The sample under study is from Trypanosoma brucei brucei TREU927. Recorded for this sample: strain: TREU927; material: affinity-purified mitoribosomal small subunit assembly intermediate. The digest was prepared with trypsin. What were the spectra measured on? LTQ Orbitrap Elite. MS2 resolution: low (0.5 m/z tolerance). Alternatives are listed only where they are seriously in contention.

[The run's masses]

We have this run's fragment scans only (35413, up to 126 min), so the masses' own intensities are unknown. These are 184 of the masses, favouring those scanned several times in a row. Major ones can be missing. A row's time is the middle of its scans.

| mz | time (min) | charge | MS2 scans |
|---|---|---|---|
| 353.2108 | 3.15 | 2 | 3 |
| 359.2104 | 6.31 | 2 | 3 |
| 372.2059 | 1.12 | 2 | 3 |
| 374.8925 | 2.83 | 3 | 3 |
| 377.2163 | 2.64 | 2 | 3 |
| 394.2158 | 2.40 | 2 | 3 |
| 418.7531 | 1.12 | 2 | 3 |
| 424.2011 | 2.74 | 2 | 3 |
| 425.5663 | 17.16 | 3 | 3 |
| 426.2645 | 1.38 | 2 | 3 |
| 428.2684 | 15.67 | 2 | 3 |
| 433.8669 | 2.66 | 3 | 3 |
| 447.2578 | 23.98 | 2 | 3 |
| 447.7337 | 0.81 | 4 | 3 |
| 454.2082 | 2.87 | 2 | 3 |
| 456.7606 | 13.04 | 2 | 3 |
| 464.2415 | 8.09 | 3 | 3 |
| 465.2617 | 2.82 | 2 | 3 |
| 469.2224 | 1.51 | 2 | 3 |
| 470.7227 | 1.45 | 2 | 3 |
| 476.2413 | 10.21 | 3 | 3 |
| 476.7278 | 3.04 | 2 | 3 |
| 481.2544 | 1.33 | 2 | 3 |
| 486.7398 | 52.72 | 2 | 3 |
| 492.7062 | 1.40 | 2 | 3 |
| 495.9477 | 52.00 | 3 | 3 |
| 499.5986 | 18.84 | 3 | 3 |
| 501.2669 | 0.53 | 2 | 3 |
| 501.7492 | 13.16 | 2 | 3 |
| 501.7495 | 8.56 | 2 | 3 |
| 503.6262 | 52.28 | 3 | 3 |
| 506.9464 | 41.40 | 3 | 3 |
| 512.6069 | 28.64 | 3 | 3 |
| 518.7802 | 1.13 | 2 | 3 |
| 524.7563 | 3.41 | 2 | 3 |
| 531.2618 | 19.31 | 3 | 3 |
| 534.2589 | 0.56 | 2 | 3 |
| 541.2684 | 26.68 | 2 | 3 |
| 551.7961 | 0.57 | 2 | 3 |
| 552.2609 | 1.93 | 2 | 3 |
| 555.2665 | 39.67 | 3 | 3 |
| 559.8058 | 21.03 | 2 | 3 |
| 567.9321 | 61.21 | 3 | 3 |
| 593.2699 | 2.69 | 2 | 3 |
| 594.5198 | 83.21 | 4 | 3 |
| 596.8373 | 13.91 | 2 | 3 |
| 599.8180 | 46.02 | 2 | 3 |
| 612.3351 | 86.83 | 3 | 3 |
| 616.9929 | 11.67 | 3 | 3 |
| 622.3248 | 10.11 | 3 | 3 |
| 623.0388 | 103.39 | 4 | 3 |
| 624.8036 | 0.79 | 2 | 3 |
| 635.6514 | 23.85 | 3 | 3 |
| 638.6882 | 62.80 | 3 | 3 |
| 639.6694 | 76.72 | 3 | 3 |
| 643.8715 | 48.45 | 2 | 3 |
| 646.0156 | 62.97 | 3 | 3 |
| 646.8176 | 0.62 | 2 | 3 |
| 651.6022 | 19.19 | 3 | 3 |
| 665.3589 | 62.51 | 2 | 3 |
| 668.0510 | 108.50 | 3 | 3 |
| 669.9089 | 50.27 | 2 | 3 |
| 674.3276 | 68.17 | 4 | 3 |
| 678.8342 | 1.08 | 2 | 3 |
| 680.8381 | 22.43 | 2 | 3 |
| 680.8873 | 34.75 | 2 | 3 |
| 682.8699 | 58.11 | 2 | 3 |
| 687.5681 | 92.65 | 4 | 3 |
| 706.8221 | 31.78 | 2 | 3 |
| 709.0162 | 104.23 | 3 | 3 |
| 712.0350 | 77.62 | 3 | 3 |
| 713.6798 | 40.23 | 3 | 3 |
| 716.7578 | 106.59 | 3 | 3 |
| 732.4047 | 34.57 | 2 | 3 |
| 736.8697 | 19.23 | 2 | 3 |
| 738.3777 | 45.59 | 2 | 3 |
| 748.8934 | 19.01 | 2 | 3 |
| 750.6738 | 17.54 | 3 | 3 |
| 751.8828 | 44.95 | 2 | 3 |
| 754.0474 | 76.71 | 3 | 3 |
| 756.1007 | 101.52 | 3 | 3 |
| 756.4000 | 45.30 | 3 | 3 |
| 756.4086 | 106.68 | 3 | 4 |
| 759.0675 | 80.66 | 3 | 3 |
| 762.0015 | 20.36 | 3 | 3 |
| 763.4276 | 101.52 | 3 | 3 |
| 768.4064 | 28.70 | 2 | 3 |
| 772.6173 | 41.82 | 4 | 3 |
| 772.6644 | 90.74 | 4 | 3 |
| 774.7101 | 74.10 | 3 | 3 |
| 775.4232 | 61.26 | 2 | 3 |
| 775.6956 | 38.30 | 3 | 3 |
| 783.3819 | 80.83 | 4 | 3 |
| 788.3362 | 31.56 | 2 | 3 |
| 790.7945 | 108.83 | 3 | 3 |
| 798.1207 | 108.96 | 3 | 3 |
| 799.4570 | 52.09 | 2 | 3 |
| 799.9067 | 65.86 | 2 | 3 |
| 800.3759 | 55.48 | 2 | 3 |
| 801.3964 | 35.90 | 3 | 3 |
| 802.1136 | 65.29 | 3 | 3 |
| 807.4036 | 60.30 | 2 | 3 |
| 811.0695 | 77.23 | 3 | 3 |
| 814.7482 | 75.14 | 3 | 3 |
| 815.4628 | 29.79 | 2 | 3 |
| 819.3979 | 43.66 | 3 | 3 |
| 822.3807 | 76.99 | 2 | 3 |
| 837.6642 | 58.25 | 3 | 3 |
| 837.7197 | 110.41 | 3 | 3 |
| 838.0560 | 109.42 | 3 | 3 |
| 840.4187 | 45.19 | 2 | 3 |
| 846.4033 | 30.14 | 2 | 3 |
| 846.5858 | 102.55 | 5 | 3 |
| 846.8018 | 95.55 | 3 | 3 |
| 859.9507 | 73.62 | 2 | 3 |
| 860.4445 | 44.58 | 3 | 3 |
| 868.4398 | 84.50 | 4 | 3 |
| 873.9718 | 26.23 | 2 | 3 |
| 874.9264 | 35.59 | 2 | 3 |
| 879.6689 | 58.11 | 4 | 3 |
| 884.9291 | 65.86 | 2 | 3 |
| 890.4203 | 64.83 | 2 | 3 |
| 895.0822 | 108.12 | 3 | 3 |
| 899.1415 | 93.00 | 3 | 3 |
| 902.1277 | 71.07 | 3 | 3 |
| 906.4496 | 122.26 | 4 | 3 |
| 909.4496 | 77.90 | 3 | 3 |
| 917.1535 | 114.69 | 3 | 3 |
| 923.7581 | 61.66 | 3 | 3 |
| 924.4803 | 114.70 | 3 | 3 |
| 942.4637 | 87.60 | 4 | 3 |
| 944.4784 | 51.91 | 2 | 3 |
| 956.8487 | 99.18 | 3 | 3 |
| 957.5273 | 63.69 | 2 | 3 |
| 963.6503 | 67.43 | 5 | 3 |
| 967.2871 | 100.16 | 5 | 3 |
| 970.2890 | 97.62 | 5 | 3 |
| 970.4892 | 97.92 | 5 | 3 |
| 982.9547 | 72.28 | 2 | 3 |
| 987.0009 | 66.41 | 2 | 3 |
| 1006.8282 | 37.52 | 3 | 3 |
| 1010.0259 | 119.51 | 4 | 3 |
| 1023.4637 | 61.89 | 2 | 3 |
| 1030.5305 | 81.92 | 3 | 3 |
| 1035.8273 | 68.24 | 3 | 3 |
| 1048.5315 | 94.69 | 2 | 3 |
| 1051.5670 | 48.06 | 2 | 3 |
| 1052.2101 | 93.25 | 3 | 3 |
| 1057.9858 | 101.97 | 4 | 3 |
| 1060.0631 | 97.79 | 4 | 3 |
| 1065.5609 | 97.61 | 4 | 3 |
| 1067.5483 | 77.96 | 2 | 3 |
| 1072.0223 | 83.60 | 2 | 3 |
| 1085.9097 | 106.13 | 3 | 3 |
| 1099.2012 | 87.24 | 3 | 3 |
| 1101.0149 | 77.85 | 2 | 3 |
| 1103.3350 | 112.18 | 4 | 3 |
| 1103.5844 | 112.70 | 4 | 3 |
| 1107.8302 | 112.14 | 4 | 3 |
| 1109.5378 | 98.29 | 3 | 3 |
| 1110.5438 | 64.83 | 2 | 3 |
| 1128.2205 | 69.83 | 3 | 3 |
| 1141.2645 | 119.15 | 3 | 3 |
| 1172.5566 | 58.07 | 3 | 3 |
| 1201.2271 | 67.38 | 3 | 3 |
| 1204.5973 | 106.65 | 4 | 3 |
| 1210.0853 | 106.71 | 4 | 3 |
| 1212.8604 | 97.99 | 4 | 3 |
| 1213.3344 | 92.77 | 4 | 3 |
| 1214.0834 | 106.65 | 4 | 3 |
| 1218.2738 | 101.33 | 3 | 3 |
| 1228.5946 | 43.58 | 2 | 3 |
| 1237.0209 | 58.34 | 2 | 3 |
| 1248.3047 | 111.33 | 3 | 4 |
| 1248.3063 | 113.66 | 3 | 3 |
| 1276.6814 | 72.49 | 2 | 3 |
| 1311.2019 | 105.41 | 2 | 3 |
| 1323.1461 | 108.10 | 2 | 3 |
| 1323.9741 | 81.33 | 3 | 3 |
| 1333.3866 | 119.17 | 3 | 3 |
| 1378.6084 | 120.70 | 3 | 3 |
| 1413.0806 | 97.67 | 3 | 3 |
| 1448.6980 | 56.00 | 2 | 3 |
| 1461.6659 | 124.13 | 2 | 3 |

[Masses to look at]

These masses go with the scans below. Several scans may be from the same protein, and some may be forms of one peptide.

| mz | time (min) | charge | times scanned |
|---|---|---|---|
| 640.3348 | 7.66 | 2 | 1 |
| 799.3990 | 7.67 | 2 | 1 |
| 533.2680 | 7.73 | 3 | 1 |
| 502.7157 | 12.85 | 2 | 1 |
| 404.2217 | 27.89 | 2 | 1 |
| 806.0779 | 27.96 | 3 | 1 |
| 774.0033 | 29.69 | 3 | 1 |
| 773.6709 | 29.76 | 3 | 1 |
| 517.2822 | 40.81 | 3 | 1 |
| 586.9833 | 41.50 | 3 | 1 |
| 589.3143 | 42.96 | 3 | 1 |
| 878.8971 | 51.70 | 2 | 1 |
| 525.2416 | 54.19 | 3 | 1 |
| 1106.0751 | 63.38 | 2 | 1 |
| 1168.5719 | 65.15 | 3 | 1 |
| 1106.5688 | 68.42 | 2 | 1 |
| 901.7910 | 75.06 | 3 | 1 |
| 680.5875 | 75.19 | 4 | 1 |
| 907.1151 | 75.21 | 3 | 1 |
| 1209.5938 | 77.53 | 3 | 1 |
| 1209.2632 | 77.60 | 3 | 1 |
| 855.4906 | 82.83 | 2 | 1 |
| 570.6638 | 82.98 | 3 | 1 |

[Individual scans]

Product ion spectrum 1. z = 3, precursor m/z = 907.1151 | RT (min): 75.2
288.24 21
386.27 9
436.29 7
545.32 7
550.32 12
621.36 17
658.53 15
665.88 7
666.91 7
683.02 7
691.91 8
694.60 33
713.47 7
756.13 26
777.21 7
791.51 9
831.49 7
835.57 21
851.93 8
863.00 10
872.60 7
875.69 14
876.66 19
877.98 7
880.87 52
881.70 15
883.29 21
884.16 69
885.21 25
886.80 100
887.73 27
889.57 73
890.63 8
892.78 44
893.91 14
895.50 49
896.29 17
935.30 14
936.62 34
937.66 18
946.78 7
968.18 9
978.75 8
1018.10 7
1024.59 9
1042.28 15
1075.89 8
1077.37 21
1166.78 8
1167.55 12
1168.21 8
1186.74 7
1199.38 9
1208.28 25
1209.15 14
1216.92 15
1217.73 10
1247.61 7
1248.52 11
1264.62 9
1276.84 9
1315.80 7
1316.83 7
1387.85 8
Leading candidate: QPIDIAFIAPVEPPAADTPSFSELR plus a calcium ion in place of two protons (+37.947 Da), site not determined
Confidence in the match: about even, 40%
Alternatives: none found
Source protein: Uncharacterized protein (Tb05.1P6.140, Q57ZS6), if the peptide is right
Peak identities: y2 288.24, b4-H2O 436.29, y9^2 545.32, b5-NH3 550.32, b6-NH3 621.36, y13^2 713.47, y7 835.57, b17^2 892.78, y8 936.62, y8+i 937.66, y18^2 968.18, y20^2 1077.37, b23^2 1216.92, y23^2 1247.61, b12-H2O 1276.84

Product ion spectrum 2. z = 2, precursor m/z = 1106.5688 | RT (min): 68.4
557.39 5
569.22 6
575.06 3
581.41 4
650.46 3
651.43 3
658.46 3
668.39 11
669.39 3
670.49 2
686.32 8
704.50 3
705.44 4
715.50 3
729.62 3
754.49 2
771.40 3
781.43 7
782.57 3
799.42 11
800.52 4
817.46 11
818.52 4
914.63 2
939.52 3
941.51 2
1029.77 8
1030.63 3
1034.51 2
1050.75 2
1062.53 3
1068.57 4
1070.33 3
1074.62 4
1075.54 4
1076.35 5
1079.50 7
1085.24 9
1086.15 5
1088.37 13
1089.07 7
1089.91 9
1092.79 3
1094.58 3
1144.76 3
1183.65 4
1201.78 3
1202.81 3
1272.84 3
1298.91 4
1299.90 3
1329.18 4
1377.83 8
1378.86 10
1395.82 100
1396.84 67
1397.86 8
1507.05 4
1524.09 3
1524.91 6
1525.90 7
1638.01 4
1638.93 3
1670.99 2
Leading candidate: GLSMSVLEPPGN[Deamidated]GGSVLGEVGVR
Confidence in the match: highly likely, 90%
Alternatives: none found
Source protein: Uncharacterized protein (Tb05.1P6.140, Q57ZS6)
Peak identities: b6-H2O 557.39, y7 729.62, b8-H2O 799.42, b8-H2O+i 800.52, b8 817.46, b8+i 818.52, b9 914.63, y11 1029.77, y11+i 1030.63, b11-H2O 1050.75, b11 1068.57, y12 1144.76, y13 1201.78, y14 1298.91, y14+i 1299.90, y15-H2O 1377.83, y15-NH3 1378.86, y15 1395.82, y15+i 1396.84, y16 1524.91, y16+i 1525.90, y17 1638.01, y17+i 1638.93

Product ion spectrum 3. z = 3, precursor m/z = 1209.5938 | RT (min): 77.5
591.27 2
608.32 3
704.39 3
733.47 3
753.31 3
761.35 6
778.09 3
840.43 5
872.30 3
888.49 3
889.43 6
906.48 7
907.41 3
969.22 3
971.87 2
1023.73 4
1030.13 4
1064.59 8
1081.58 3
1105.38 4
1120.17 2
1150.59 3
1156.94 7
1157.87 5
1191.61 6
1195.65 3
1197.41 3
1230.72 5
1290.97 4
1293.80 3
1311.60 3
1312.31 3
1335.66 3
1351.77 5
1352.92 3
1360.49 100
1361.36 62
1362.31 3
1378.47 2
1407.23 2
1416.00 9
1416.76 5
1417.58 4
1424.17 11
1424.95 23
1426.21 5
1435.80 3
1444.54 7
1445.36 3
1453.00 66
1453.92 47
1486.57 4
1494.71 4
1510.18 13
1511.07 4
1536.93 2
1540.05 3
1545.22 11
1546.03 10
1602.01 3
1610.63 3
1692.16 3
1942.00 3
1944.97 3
Leading candidate: GNAYMALGQPYFALADYN[Deamidated]TAAQVLQLSGQHQQR as its M+1 isotope
Confidence in the match: about even, 55%
Alternatives: GNAYMALGQPYFALADYNTAAQ[Deamidated]VLQLSGQHQQR as its M+1 isotope [less likely, 15%]; GNAYMALGQPYFALADYNTAAQVLQLSGQHQQR as its M+2 isotope [less likely, 10%]; GNAYMALGQ[Deamidated]PYFALADYNTAAQVLQLSGQHQQR as its M+1 isotope [less likely, 5%]
Source protein: SET domain-containing protein (Tb08.30K1.300, Q57TW0)
Peak identities (top candidate): b6-NH3 591.27, b6 608.32, y6 753.31, b8-NH3 761.35, y7 840.43, b9-H2O 888.49, b9-NH3 889.43, b9 906.48, b9+i 907.41, y9 1081.58, y22^2 1230.72, y11 1293.80, y23^2 1312.31, y24^2 1360.49, y25-H2O^2 1416.00, y25^2 1424.95, y26^2 1453.00, y27^2 1510.18, y28^2 1545.22

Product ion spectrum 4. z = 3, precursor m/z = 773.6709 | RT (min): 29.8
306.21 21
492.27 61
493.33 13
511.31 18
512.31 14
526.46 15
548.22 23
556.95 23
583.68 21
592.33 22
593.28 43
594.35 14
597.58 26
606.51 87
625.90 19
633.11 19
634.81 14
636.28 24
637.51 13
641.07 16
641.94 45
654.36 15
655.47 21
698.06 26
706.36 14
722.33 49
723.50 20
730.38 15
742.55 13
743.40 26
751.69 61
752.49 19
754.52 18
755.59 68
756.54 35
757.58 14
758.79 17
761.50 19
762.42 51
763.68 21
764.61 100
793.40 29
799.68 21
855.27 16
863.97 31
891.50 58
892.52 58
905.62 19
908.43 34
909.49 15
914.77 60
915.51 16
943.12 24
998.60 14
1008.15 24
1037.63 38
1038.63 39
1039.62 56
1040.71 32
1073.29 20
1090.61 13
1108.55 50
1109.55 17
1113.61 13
Leading candidate: SLLNHSC[Carbamidomethyl]DANVAEDAETGEMR
Confidence in the match: almost certain, 99%
Alternatives: none found
Source protein: SET domain-containing protein (Tb08.30K1.300, Q57TW0)
Peak identities: y2 306.21, y4 492.27, y4+i 493.33, b10^2 556.95, y5 593.28, y5+i 594.35, b11^2 606.51, b12^2 641.94, b13^2 706.36, y6 722.33, y6+i 723.50, y14^2 754.52, y7 793.40, b15^2 799.68, b16^2 863.97, b17-H2O^2 905.62, y8 908.43, y8+i 909.49, b17^2 914.77, b18^2 943.12, b19-H2O^2 or b9 998.60, y9 1037.63, b20^2 1073.29, y10 1108.55, y10+i 1109.55

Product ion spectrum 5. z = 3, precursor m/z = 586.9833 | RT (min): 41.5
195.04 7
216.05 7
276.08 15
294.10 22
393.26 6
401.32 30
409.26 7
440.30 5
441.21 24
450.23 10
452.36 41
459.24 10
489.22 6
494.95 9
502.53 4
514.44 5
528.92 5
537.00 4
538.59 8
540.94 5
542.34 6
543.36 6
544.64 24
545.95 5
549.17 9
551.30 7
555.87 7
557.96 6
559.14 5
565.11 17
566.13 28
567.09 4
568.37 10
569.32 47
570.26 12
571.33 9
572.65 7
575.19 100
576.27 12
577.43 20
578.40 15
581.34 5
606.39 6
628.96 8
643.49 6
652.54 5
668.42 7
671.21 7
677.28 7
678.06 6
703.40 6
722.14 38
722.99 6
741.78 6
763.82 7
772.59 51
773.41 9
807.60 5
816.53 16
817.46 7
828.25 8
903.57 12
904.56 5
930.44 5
Leading candidate: NTTWKPTINLDNLTK
Confidence in the match: highly likely, 95%
Alternatives: none found
Source protein: Large ribosomal subunit protein uL15 (RPL27A, O15883)
Peak identities: b2 216.05, y7^2 409.26, b9^2 528.92, y14^3 549.17, y10^2 565.11, y11^2 628.96, y6 703.40, y12^2 722.14, y13^2 772.59, y8 930.44

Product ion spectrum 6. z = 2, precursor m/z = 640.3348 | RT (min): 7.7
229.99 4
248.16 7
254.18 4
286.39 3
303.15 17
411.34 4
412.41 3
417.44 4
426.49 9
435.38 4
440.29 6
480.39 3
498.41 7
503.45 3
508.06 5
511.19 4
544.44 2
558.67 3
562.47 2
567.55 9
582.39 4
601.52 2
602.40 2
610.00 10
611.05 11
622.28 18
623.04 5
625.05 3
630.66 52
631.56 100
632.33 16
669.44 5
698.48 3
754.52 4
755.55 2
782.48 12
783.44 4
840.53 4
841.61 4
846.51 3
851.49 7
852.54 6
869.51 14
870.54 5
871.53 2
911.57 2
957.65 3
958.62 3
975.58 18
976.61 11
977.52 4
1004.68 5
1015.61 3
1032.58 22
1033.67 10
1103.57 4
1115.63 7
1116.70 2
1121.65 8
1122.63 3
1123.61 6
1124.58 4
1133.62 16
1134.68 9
Leading candidate: RPGEAASLSYTK
Confidence in the match: almost certain, 99%
Alternatives: none found
Source protein: Uncharacterized protein (Tb05.1P6.140, Q57ZS6)
Peak identities: y2 248.16, b2 254.18, y3 411.34, b4 440.29, y4-H2O 480.39, y4 498.41, y11^2 562.47, b11^2 567.55, b6 582.39, precursor-H2O^2 631.56, b7 669.44, y6 698.48, a8 754.52, b8 782.48, b8+i 783.44, y8 840.53, b9-H2O 851.49, b9 869.51, b9+i 870.54, b10-NH3 1015.61, b10 1032.58, b10+i 1033.67, b11-H2O 1115.63, y11 1123.61, y11+i 1124.58, b11 1133.62, b11+i 1134.68

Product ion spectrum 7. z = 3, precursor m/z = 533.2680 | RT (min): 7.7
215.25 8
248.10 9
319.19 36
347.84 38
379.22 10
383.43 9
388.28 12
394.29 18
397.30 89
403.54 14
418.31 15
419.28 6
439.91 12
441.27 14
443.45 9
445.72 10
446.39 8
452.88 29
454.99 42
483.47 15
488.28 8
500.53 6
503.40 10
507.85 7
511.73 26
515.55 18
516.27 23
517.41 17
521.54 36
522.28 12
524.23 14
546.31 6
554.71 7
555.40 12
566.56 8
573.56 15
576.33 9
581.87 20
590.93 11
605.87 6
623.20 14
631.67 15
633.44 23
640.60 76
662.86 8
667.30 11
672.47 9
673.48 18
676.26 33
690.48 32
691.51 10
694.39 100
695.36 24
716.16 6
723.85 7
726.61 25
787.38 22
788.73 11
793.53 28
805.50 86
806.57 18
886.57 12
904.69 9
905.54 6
Leading candidate: HGLGGSGGAVDGGSAVATK
Confidence in the match: almost certain, 99%
Alternatives: none found
Source protein: Uncharacterized protein (Tb05.1P6.140, Q57ZS6)
Peak identities: y2 248.10, y3 319.19, b9^2 347.84, b10-H2O^2 388.28, a5 or y9-H2O^2 394.29, b10^2 397.30, y9^2 403.54, y4 418.31, y10^2 452.88, b11^2 454.99, b12^2 483.47, y11^2 488.28, y12-H2O^2 507.85, b13^2 511.73, b14-H2O^2 546.31, b14^2 555.40, y6 576.33, b15-H2O^2 581.87, b15^2 590.93, y7 633.44, b16^2 640.60, y8-H2O 672.47, b17^2 676.26, y8 690.48, y8+i 691.51, b9 694.39, b9+i 695.36, b18^2 726.61, b10 793.53, y9 805.50, y9+i 806.57, y10 904.69, y10+i 905.54

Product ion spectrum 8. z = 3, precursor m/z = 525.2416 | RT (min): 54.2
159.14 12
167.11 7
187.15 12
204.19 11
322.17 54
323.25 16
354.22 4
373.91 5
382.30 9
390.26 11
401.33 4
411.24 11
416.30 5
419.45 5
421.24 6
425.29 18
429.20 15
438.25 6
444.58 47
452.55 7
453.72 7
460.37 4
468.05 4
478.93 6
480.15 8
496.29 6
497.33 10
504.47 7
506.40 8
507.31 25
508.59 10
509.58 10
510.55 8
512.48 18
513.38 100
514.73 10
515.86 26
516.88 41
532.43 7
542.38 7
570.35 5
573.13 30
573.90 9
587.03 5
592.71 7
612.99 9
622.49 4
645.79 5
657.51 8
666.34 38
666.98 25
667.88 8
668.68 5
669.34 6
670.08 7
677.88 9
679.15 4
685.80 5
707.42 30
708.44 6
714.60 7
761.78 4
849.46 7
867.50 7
Leading candidate: not identified

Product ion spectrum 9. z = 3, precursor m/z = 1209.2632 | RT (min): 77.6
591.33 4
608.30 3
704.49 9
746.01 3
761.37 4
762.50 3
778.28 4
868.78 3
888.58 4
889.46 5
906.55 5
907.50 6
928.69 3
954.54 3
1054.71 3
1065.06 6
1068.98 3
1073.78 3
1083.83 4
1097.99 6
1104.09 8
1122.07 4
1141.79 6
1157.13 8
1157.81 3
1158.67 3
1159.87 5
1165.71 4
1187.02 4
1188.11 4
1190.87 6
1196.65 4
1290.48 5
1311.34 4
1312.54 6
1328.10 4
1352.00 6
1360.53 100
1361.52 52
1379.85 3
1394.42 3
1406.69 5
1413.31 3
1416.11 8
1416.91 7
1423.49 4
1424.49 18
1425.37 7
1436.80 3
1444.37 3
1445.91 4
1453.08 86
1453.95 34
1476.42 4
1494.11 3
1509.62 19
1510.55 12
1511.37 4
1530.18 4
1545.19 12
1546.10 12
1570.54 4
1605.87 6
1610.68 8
Leading candidate: GNAYMALGQPYFALADYNTAAQVLQLSGQ[Deamidated]HQQR
Confidence in the match: less likely, 25%
Alternatives: GNAYMALGQPYFALADYNTAAQVLQLSGQHQ[Deamidated]QR [less likely, 25%]; GNAYMALGQPYFALADYNTAAQVLQLSGQHQQ[Deamidated]R [less likely, 25%]; GNAYMALGQPYFALADYN[Deamidated]TAAQVLQLSGQHQQR [less likely, 5%]
Source protein: SET domain-containing protein (Tb08.30K1.300, Q57TW0), if the peptide is right
Peak identities (top candidate): b6 608.30, y19-H2O^3 or b7-NH3 704.49, b8-NH3 761.37, b8-NH3+i 762.50, b8 778.28, b9-NH3 889.46, b9 906.55, y8 954.54, y19^2 1065.06, y21^2 1157.13, y24^2 1360.53, y25-H2O^2 or y25-NH3^2 1416.11, y25^2 1424.49, b27^2 1436.80, y26^2 1453.08, y27^2 1509.62, y28^2 1545.19

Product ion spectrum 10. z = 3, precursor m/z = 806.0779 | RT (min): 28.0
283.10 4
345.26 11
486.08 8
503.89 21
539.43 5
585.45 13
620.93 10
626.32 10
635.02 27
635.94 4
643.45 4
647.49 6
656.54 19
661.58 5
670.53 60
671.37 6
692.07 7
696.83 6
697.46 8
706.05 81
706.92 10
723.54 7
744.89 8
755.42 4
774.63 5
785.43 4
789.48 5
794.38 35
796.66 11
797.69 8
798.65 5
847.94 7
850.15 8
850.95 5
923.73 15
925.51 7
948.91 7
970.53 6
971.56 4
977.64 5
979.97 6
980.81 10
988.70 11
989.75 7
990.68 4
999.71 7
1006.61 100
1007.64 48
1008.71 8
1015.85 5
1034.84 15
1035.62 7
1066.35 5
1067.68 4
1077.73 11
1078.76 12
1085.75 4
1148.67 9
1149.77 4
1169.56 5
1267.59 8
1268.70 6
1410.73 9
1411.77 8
Leading candidate: unidentified

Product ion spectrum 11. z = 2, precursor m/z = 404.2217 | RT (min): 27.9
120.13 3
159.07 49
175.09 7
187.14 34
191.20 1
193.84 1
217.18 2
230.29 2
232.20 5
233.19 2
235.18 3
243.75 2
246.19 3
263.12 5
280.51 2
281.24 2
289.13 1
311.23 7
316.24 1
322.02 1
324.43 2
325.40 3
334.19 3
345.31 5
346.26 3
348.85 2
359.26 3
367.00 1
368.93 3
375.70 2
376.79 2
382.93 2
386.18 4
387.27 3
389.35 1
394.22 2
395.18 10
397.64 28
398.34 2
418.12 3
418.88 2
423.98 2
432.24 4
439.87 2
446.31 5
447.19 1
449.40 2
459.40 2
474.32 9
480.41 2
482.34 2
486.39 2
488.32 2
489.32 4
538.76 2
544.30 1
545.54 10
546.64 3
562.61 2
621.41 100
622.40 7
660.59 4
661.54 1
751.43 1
Leading candidate: SVFDIAR
Confidence in the match: almost certain, 98%
Alternatives: none found
Source protein: Uncharacterized protein (Tb05.1P6.140, Q57ZS6)
Peak identities: immonium F 120.13, a2 159.07, y1 175.09, b2 187.14, y2 246.19, y5^2 311.23, b3 334.19, y3 359.26, precursor-H2O^2 395.18, y4 474.32, y5 621.41, y5+i 622.40

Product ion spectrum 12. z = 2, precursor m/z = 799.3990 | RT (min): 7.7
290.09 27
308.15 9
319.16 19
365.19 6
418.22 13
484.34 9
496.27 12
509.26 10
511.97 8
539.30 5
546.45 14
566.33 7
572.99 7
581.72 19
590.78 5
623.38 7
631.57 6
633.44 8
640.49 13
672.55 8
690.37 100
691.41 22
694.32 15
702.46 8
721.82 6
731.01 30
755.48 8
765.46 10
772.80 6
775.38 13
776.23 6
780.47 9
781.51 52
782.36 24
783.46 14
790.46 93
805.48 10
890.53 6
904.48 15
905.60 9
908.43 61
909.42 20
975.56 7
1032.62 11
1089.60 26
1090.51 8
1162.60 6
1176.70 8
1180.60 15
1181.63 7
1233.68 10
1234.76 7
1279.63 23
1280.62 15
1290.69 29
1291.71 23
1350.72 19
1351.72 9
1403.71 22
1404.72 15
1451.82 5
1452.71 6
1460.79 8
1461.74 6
The same neutral mass as scan 7, at another charge and at about the same time. Recurring here: scan 7's b15^2, b16^2, y3, y4, y7, y8, y9 and y10.
Leading candidate: HGLGGSGGAVDGGSAVATK
Confidence in the match: almost certain, 99%
Alternatives: none found
Source protein: Uncharacterized protein (Tb05.1P6.140, Q57ZS6)
Peak identities: b3-H2O 290.09, b3 308.15, y3 319.16, b4 365.19, y4 418.22, b6 509.26, b13^2 511.97, b7 566.33, b15^2 590.78, b8 623.38, y7 633.44, b16^2 640.49, y8 690.37, y8+i 691.41, b9 694.32, y17^2 702.46, y18^2 731.01, a10 765.46, b10-H2O 775.38, b10-H2O+i 776.23, precursor-H2O^2 790.46, y9 805.48, b11-H2O 890.53, y10 904.48, y10+i 905.60, b11 908.43, b11+i 909.42, y11 975.56, y12 1032.62, y13 1089.60, y13+i 1090.51, b15-H2O 1162.60, y14 1176.70, b15 1180.60, b15+i 1181.63, y15 1233.68, y15+i 1234.76, b16 1279.63, b16+i 1280.62, y16 1290.69, y16+i 1291.71, b17 1350.72, b17+i 1351.72, y17 1403.71, y17+i 1404.72, b18 1451.82, b18+i 1452.71, y18 1460.79, y18+i 1461.74

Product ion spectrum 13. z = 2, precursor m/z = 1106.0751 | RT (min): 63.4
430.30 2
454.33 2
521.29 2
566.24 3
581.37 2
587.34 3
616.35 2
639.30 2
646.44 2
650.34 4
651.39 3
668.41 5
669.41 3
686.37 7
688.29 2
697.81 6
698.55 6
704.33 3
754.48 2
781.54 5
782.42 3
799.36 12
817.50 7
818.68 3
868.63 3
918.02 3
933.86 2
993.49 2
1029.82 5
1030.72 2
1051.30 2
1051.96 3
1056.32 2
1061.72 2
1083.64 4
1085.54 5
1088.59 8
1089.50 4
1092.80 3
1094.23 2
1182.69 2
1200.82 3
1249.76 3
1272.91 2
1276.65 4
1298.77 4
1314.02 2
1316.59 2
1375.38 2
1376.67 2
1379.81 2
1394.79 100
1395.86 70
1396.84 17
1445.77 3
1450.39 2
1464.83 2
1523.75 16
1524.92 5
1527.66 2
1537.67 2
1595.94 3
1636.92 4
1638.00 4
Leading candidate: GLSMSVLEPPGNGGSVLGEVGVR
Confidence in the match: highly likely, 90%
Alternatives: none found
Source protein: Uncharacterized protein (Tb05.1P6.140, Q57ZS6)
Peak identities: y4 430.30, y6 616.35, b7 688.29, b8-H2O 799.36, b8 817.50, b8+i 818.68, y18^2 868.63, b10-H2O 993.49, y13 1200.82, y15 1394.79, y15+i 1395.86, b16-H2O 1464.83, y16 1523.75, y16+i 1524.92, b17 1595.94, y17 1636.92, y17+i 1638.00

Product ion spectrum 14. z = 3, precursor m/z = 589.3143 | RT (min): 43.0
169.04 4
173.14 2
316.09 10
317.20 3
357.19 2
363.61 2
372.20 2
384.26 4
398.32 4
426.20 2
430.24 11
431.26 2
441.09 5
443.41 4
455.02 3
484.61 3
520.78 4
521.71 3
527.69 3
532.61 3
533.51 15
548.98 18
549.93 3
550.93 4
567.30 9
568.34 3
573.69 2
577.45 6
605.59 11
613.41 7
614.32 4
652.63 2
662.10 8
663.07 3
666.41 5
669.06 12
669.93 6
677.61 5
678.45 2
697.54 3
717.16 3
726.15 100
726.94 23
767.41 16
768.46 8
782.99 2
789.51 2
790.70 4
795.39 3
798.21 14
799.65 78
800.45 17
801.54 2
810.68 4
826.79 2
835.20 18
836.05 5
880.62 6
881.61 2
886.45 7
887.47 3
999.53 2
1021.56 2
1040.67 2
Leading candidate: PAFPAELC[Carbamidomethyl]ITVHPSVK
Confidence in the match: almost certain, 99%
Alternatives: none found
Source protein: Uncharacterized protein (Tb05.1P6.140, Q57ZS6)
Peak identities: b2 169.04, b3 316.09, y4 430.24, y4+i 431.26, y9^2 520.78, y14^3 533.51, y5 567.30, y5+i 568.34, y10^2 577.45, b6 613.41, y6 666.41, b12^2 669.06, y12^2 677.61, y13^2 726.15, y7 767.41, y7+i 768.46, y14^2 799.65, y15^2 835.20, y8 880.62, y8+i 881.61, b8 886.45, b8+i 887.47, b9 999.53, y9 1040.67

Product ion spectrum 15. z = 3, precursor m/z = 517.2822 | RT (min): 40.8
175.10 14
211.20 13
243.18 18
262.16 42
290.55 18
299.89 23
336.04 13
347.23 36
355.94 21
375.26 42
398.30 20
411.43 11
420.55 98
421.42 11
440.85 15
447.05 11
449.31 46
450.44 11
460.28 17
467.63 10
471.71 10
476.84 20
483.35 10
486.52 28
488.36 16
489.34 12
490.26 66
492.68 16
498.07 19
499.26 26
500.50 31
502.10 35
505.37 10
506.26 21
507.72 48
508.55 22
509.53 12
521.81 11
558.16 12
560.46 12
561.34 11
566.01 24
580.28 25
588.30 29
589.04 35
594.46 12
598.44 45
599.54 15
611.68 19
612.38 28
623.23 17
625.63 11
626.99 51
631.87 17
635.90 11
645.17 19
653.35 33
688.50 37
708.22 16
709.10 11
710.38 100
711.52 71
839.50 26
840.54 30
Leading candidate: RLQLSLEGYDISR
Confidence in the match: almost certain, 99%
Alternatives: none found
Source protein: Uncharacterized protein (Tb05.1P6.140, Q57ZS6)
Peak identities: y1 175.10, y2 262.16, b5^2 299.89, y6^2 355.94, y3 375.26, b3 398.30, y7^2 or b7^2 420.55, b8^2 449.31, y8^2 476.84, a4 483.35, y4 490.26, b10^2 588.30, b5 598.44, b5+i 599.54, b11^2 645.17, y5 653.35, b12^2 688.50, y6 710.38, y7 839.50, b7 840.54

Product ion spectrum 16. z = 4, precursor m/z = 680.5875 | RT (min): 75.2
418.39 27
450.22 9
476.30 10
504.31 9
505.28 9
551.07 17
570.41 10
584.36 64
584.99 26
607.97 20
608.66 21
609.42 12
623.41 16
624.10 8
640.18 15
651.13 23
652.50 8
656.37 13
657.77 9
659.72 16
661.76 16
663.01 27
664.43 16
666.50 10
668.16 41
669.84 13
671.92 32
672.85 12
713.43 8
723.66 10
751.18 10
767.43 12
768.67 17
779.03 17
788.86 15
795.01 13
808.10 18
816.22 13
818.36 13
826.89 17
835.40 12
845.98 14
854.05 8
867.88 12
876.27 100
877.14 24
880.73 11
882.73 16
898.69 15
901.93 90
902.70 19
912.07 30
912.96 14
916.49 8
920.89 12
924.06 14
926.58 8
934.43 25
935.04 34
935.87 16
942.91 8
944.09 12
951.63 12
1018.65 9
Leading candidate: QPIDIAFIAPVEPPAADTPSFSELR with a calcium ion in place of two protons (+37.947 Da) (unlocalised)
Confidence in the match: about even, 40%
Alternatives: none found
Source protein: Uncharacterized protein (Tb05.1P6.140, Q57ZS6), if the peptide is right
Peak identities: y4 504.31, y13^2 713.43, b7-H2O 767.43, b16^2 816.22, y7 835.40, y16^2 876.27, b18^2 942.91

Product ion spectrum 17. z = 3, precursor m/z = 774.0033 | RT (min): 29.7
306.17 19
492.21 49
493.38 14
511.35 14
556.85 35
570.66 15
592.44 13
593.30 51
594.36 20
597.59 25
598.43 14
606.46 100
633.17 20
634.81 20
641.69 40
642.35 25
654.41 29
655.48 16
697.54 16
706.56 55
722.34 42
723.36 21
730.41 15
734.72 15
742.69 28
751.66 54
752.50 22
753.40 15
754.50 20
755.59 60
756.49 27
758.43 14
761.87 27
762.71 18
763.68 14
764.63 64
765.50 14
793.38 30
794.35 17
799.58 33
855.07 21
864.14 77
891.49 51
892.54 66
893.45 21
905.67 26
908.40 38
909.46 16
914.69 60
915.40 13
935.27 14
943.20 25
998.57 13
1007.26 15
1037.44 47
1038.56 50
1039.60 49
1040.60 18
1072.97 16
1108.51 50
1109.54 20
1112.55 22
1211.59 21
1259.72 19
Leading candidate: SLLNHSC[Carbamidomethyl]DANVAEDAETGEMR as its M+1 isotope
Confidence in the match: almost certain, 99%
Alternatives: none found
Source protein: SET domain-containing protein (Tb08.30K1.300, Q57TW0)
Peak identities: y2 306.17, y4 492.21, y4+i 493.38, b10^2 556.85, y5 593.30, y5+i 594.36, b11^2 606.46, b12^2 641.69, b13^2 706.56, y6 722.34, y6+i 723.36, y14^2 754.50, y7 793.38, b15^2 799.58, b16-H2O^2 855.07, b16^2 864.14, y8 908.40, b17^2 914.69, b18^2 943.20, b19-H2O^2 or b9 998.57, y9 1037.44, b20^2 1072.97, y10 1108.51, y10+i 1109.54, b10 1112.55, b11 1211.59

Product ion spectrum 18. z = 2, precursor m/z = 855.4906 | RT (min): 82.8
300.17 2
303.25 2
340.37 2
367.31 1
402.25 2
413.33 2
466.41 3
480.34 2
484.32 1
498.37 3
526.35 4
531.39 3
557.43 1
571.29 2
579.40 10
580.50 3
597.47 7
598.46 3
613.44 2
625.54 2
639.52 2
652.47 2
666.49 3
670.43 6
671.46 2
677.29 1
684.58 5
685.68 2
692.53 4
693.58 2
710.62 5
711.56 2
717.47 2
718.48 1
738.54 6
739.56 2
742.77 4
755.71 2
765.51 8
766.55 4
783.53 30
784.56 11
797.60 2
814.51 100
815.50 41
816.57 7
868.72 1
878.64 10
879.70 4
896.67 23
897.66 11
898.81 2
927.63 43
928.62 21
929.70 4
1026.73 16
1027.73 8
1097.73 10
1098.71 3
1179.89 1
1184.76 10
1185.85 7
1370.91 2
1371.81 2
Leading candidate: LLLWSAVLPWEVQR
Confidence in the match: almost certain, 99%
Alternatives: none found
Source protein: Uncharacterized protein (Tb05.1P6.140, Q57ZS6)
Peak identities: y2 303.25, b3 340.37, y3 402.25, a4 498.37, b4 526.35, y4 531.39, b5 613.44, b6-H2O 666.49, b6 684.58, b6+i 685.68, y5 717.47, b7-H2O 765.51, b7-H2O+i 766.55, b7 783.53, b7+i 784.56, y6 814.51, y6+i 815.50, b8-H2O 878.64, b8-H2O+i 879.70, b8 896.67, b8+i 897.66, y7 927.63, y7+i 928.62, y8 1026.73, y8+i 1027.73, y9 1097.73, y9+i 1098.71, y10 1184.76, y10+i 1185.85, y11 1370.91, y11+i 1371.81

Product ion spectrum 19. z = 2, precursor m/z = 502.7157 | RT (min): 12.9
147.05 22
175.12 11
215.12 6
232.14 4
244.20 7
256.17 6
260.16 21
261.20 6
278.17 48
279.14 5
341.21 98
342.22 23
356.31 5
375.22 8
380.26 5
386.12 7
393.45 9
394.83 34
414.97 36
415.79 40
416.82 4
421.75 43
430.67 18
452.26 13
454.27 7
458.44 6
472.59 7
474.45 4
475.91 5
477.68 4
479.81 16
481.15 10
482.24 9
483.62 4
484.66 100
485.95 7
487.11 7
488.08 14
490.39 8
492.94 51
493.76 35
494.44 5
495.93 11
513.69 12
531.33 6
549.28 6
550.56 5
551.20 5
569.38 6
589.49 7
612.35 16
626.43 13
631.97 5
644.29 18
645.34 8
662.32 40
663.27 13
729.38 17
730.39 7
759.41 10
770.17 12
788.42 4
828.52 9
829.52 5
Leading candidate: GSTFC[Carbamidomethyl]GYGR
Confidence in the match: almost certain, 99%
Alternatives: none found
Source protein: Large ribosomal subunit protein uL15 (RPL27A, O15883)
Peak identities: y1 175.12, y2-NH3 215.12, y2 232.14, b4-H2O 375.22, y6^2 380.26, y7^2 430.67, y4 452.26, y5 612.35, y6 759.41

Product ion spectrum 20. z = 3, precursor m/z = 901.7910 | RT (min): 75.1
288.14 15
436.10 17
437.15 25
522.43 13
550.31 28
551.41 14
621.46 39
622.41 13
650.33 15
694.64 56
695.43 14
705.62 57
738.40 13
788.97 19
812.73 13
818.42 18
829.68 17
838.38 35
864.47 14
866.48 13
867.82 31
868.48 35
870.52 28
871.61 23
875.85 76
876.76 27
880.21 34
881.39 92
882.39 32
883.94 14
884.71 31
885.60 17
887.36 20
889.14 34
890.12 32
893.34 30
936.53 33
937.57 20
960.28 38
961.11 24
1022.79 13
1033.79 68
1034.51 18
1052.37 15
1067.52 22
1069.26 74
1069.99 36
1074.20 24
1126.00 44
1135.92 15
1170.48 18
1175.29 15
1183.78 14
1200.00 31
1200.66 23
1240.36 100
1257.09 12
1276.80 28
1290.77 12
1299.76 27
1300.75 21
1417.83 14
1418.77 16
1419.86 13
Leading candidate: QPIDIAFIAPVEPPAADTPSFSELR and a sodium ion in place of a proton (+21.982 Da), position not fixed by the fragments
Confidence in the match: about even, 40%
Alternatives: none found
Source protein: Uncharacterized protein (Tb05.1P6.140, Q57ZS6), if the peptide is right
Peak identities: y2 288.14, b4-NH3 437.15, b5-NH3 550.31, y13^2 694.64, y6 738.40, y16^2 867.82, a8 870.52, b17^2 884.71, y8 936.53, y8+i 937.57, y18^2 960.28, y19^2 1033.79, y9-NH3 1034.51, y20^2 1069.26, y21^2 1126.00, y12 1290.77

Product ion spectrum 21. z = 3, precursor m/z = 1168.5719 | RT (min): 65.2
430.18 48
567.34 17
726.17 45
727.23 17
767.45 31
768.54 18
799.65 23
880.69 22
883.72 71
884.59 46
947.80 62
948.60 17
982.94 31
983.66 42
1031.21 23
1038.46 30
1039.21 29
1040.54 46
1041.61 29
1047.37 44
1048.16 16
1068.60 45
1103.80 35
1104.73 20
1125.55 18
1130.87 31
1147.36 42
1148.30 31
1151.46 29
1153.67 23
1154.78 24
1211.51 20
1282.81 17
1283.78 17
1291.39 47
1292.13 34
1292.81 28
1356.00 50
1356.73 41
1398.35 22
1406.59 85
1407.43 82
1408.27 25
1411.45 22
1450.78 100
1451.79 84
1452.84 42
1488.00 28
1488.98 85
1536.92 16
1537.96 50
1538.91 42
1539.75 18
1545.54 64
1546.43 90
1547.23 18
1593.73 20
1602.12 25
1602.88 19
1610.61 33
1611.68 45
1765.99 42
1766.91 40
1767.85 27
Relative to scan 14, the neutral mass is about 1737.77 Da heavier. Recurring here: scan 14's y4, y5, y7, y8, y9, y13^2 and y14^2. Shifted by that mass, divided by the ion's charge: that scan's b12^2 to 1537.96 (b26^2 here).
Leading candidate: DWLDYTEC[Carbamidomethyl]QSLQAKPAFPAELC[Carbamidomethyl]ITVHPSVK
Confidence in the match: almost certain, 99%
Alternatives: none found
Source protein: Uncharacterized protein (Tb05.1P6.140, Q57ZS6)
Peak identities: y4 430.18, y5 567.34, y13^2 726.17, y7 767.45, y7+i 768.54, y14^2 799.65, y8 880.69, y16^2 883.72, y17^2 947.80, y18^2 982.94, y9 1040.54, y9+i 1041.61, y19^2 1047.37, y28^3 1068.60, y20^2 1103.80, y21^2 1147.36, y10 1153.67, b9 1211.51, y11 1282.81, y11+i 1283.78, y23^2 1291.39, y24^2 1356.00, y25^2 1406.59, b11 1411.45, y13 1450.78, y13+i 1451.79, y26^2 1488.00, b26^2 1537.96, y27^2 1545.54, b13-NH3 1593.73, y28^2 1602.12, b13 1610.61, y16 1765.99, y16+i 1766.91

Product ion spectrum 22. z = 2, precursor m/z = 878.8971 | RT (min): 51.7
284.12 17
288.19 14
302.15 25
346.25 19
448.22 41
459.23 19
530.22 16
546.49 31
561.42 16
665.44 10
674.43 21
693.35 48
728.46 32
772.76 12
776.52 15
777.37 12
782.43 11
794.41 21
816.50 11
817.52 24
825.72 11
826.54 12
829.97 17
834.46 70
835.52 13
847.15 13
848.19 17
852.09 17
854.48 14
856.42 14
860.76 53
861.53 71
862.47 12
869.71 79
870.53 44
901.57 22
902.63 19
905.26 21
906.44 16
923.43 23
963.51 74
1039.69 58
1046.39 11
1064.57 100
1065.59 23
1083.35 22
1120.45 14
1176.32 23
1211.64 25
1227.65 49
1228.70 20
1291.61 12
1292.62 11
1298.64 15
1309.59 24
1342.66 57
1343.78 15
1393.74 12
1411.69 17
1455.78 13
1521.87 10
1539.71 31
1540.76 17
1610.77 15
Against scan 21, the neutral mass is about 1746.91 Da lighter. Recurring here: scan 21's b9, b11 and b13. Moved by the same mass, divided by the ion's charge: scan 21's y28^2 to 728.46 (y12^2 here).
Leading candidate: DWLDYTEC[Carbamidomethyl]QSLQAK
Confidence in the match: almost certain, 99%
Alternatives: none found
Source protein: Uncharacterized protein (Tb05.1P6.140, Q57ZS6)
Peak identities: b2-H2O 284.12, b2 302.15, y3 346.25, y4 459.23, b4 530.22, y5 546.49, a5 665.44, y6 674.43, b5 693.35, y12^2 728.46, b6-H2O 776.52, b6 794.41, y7-H2O 816.50, y7 834.46, y7+i 835.52, precursor-H2O^2 869.71, b7 923.43, y8 963.51, y9 1064.57, y9+i 1065.59, b8 1083.35, b9 1211.64, y10 1227.65, y10+i 1228.70, b10 1298.64, y11 1342.66, y11+i 1343.78, b11 1411.69, y12 1455.78, b12 1539.71, b12+i 1540.76, b13 1610.77

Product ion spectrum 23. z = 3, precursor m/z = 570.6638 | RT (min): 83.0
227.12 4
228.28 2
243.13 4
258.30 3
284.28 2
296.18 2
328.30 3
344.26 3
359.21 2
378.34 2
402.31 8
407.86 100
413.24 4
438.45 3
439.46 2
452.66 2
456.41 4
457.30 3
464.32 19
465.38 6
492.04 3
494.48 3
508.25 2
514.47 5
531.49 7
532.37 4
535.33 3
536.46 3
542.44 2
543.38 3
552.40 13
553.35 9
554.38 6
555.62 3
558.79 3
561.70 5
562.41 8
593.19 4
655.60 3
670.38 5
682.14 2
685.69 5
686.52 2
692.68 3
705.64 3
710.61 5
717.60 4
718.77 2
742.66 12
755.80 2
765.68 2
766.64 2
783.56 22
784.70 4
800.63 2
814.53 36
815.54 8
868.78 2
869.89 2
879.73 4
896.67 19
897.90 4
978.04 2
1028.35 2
Same neutral mass as scan 18, in a different charge state and at about the same time. Recurring here: scan 18's b7, b8, y3, y4, y5 and y6.
Leading candidate: LLLWSAVLPWEVQR
Confidence in the match: almost certain, 99%
Alternatives: none found
Source protein: Uncharacterized protein (Tb05.1P6.140, Q57ZS6)
Peak identities: y3 402.31, y6^2 407.86, y7^2 464.32, y4 531.49, y5 717.60, y5+i 718.77, y12^2 742.66, b7 783.56, b7+i 784.70, y6 814.53, y6+i 815.54, b8 896.67

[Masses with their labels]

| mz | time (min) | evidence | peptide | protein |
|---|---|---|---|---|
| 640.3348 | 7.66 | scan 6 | RPGEAASLSYTK | Tb05.1P6.140 |
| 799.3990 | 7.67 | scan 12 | HGLGGSGGAVDGGSAVATK | Tb05.1P6.140 |
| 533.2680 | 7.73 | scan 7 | HGLGGSGGAVDGGSAVATK | Tb05.1P6.140 |
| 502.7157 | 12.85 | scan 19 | GSTFC[Carbamidomethyl]GYGR | RPL27A |
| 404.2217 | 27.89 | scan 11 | SVFDIAR | Tb05.1P6.140 |
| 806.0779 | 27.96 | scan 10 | unlabelled | - |
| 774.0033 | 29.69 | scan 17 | SLLNHSC[Carbamidomethyl]DANVAEDAETGEMR as its M+1 isotope | Tb08.30K1.300 |
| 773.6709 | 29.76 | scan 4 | SLLNHSC[Carbamidomethyl]DANVAEDAETGEMR | Tb08.30K1.300 |
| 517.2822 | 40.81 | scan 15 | RLQLSLEGYDISR | Tb05.1P6.140 |
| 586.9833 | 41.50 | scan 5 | NTTWKPTINLDNLTK | RPL27A |
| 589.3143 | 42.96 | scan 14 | PAFPAELC[Carbamidomethyl]ITVHPSVK | Tb05.1P6.140 |
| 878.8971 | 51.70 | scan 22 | DWLDYTEC[Carbamidomethyl]QSLQAK | Tb05.1P6.140 |
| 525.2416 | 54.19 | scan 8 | unlabelled | - |
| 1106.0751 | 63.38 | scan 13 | GLSMSVLEPPGNGGSVLGEVGVR | Tb05.1P6.140 |
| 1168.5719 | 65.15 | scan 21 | DWLDYTEC[Carbamidomethyl]QSLQAKPAFPAELC[Carbamidomethyl]ITVHPSVK | Tb05.1P6.140 |
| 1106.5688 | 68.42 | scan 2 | GLSMSVLEPPGN[Deamidated]GGSVLGEVGVR | Tb05.1P6.140 |
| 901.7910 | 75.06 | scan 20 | QPIDIAFIAPVEPPAADTPSFSELR, carrying a sodium ion in place of a proton (+21.982 Da) at an undetermined site (only a guess) | Tb05.1P6.140, if the peptide is right |
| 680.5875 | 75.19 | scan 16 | QPIDIAFIAPVEPPAADTPSFSELR with a calcium ion in place of two protons (+37.947 Da) (unlocalised) (only a guess) | Tb05.1P6.140, if the peptide is right |
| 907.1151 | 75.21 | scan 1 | QPIDIAFIAPVEPPAADTPSFSELR + a calcium ion in place of two protons (+37.947 Da) (site open) (only a guess) | Tb05.1P6.140, if the peptide is right |
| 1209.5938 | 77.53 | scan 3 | GNAYMALGQPYFALADYN[Deamidated]TAAQVLQLSGQHQQR as its M+1 isotope (uncertain) | Tb08.30K1.300 |
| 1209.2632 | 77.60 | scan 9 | GNAYMALGQPYFALADYNTAAQVLQLSGQ[Deamidated]HQQR (only a guess) | Tb08.30K1.300, if the peptide is right |
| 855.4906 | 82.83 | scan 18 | LLLWSAVLPWEVQR | Tb05.1P6.140 |
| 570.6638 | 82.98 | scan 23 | LLLWSAVLPWEVQR | Tb05.1P6.140 |

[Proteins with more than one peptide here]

- Scans 2, 6, 7, 11, 12, 13, 14, 15, 18, 21, 22 and 23: 9 peptides of Uncharacterized protein (Tb05.1P6.140, Q57ZS6). These scans cover residues 3-9, 29-58, 78-89, 93-148 and 237-249 of its 634 residues. Scans 1, 16 and 20 may belong here too.
- Scans 3, 4 and 17: 2 peptides of SET domain-containing protein (Tb08.30K1.300, Q57TW0). These scans cover residues 36-68 and 305-325 of its 372 residues. Scan 9 may belong here too.
- Scans 5 and 19: 2 peptides of Large ribosomal subunit protein uL15 (RPL27A, O15883). These scans cover residues 13-21 and 66-80 of its 145 residues.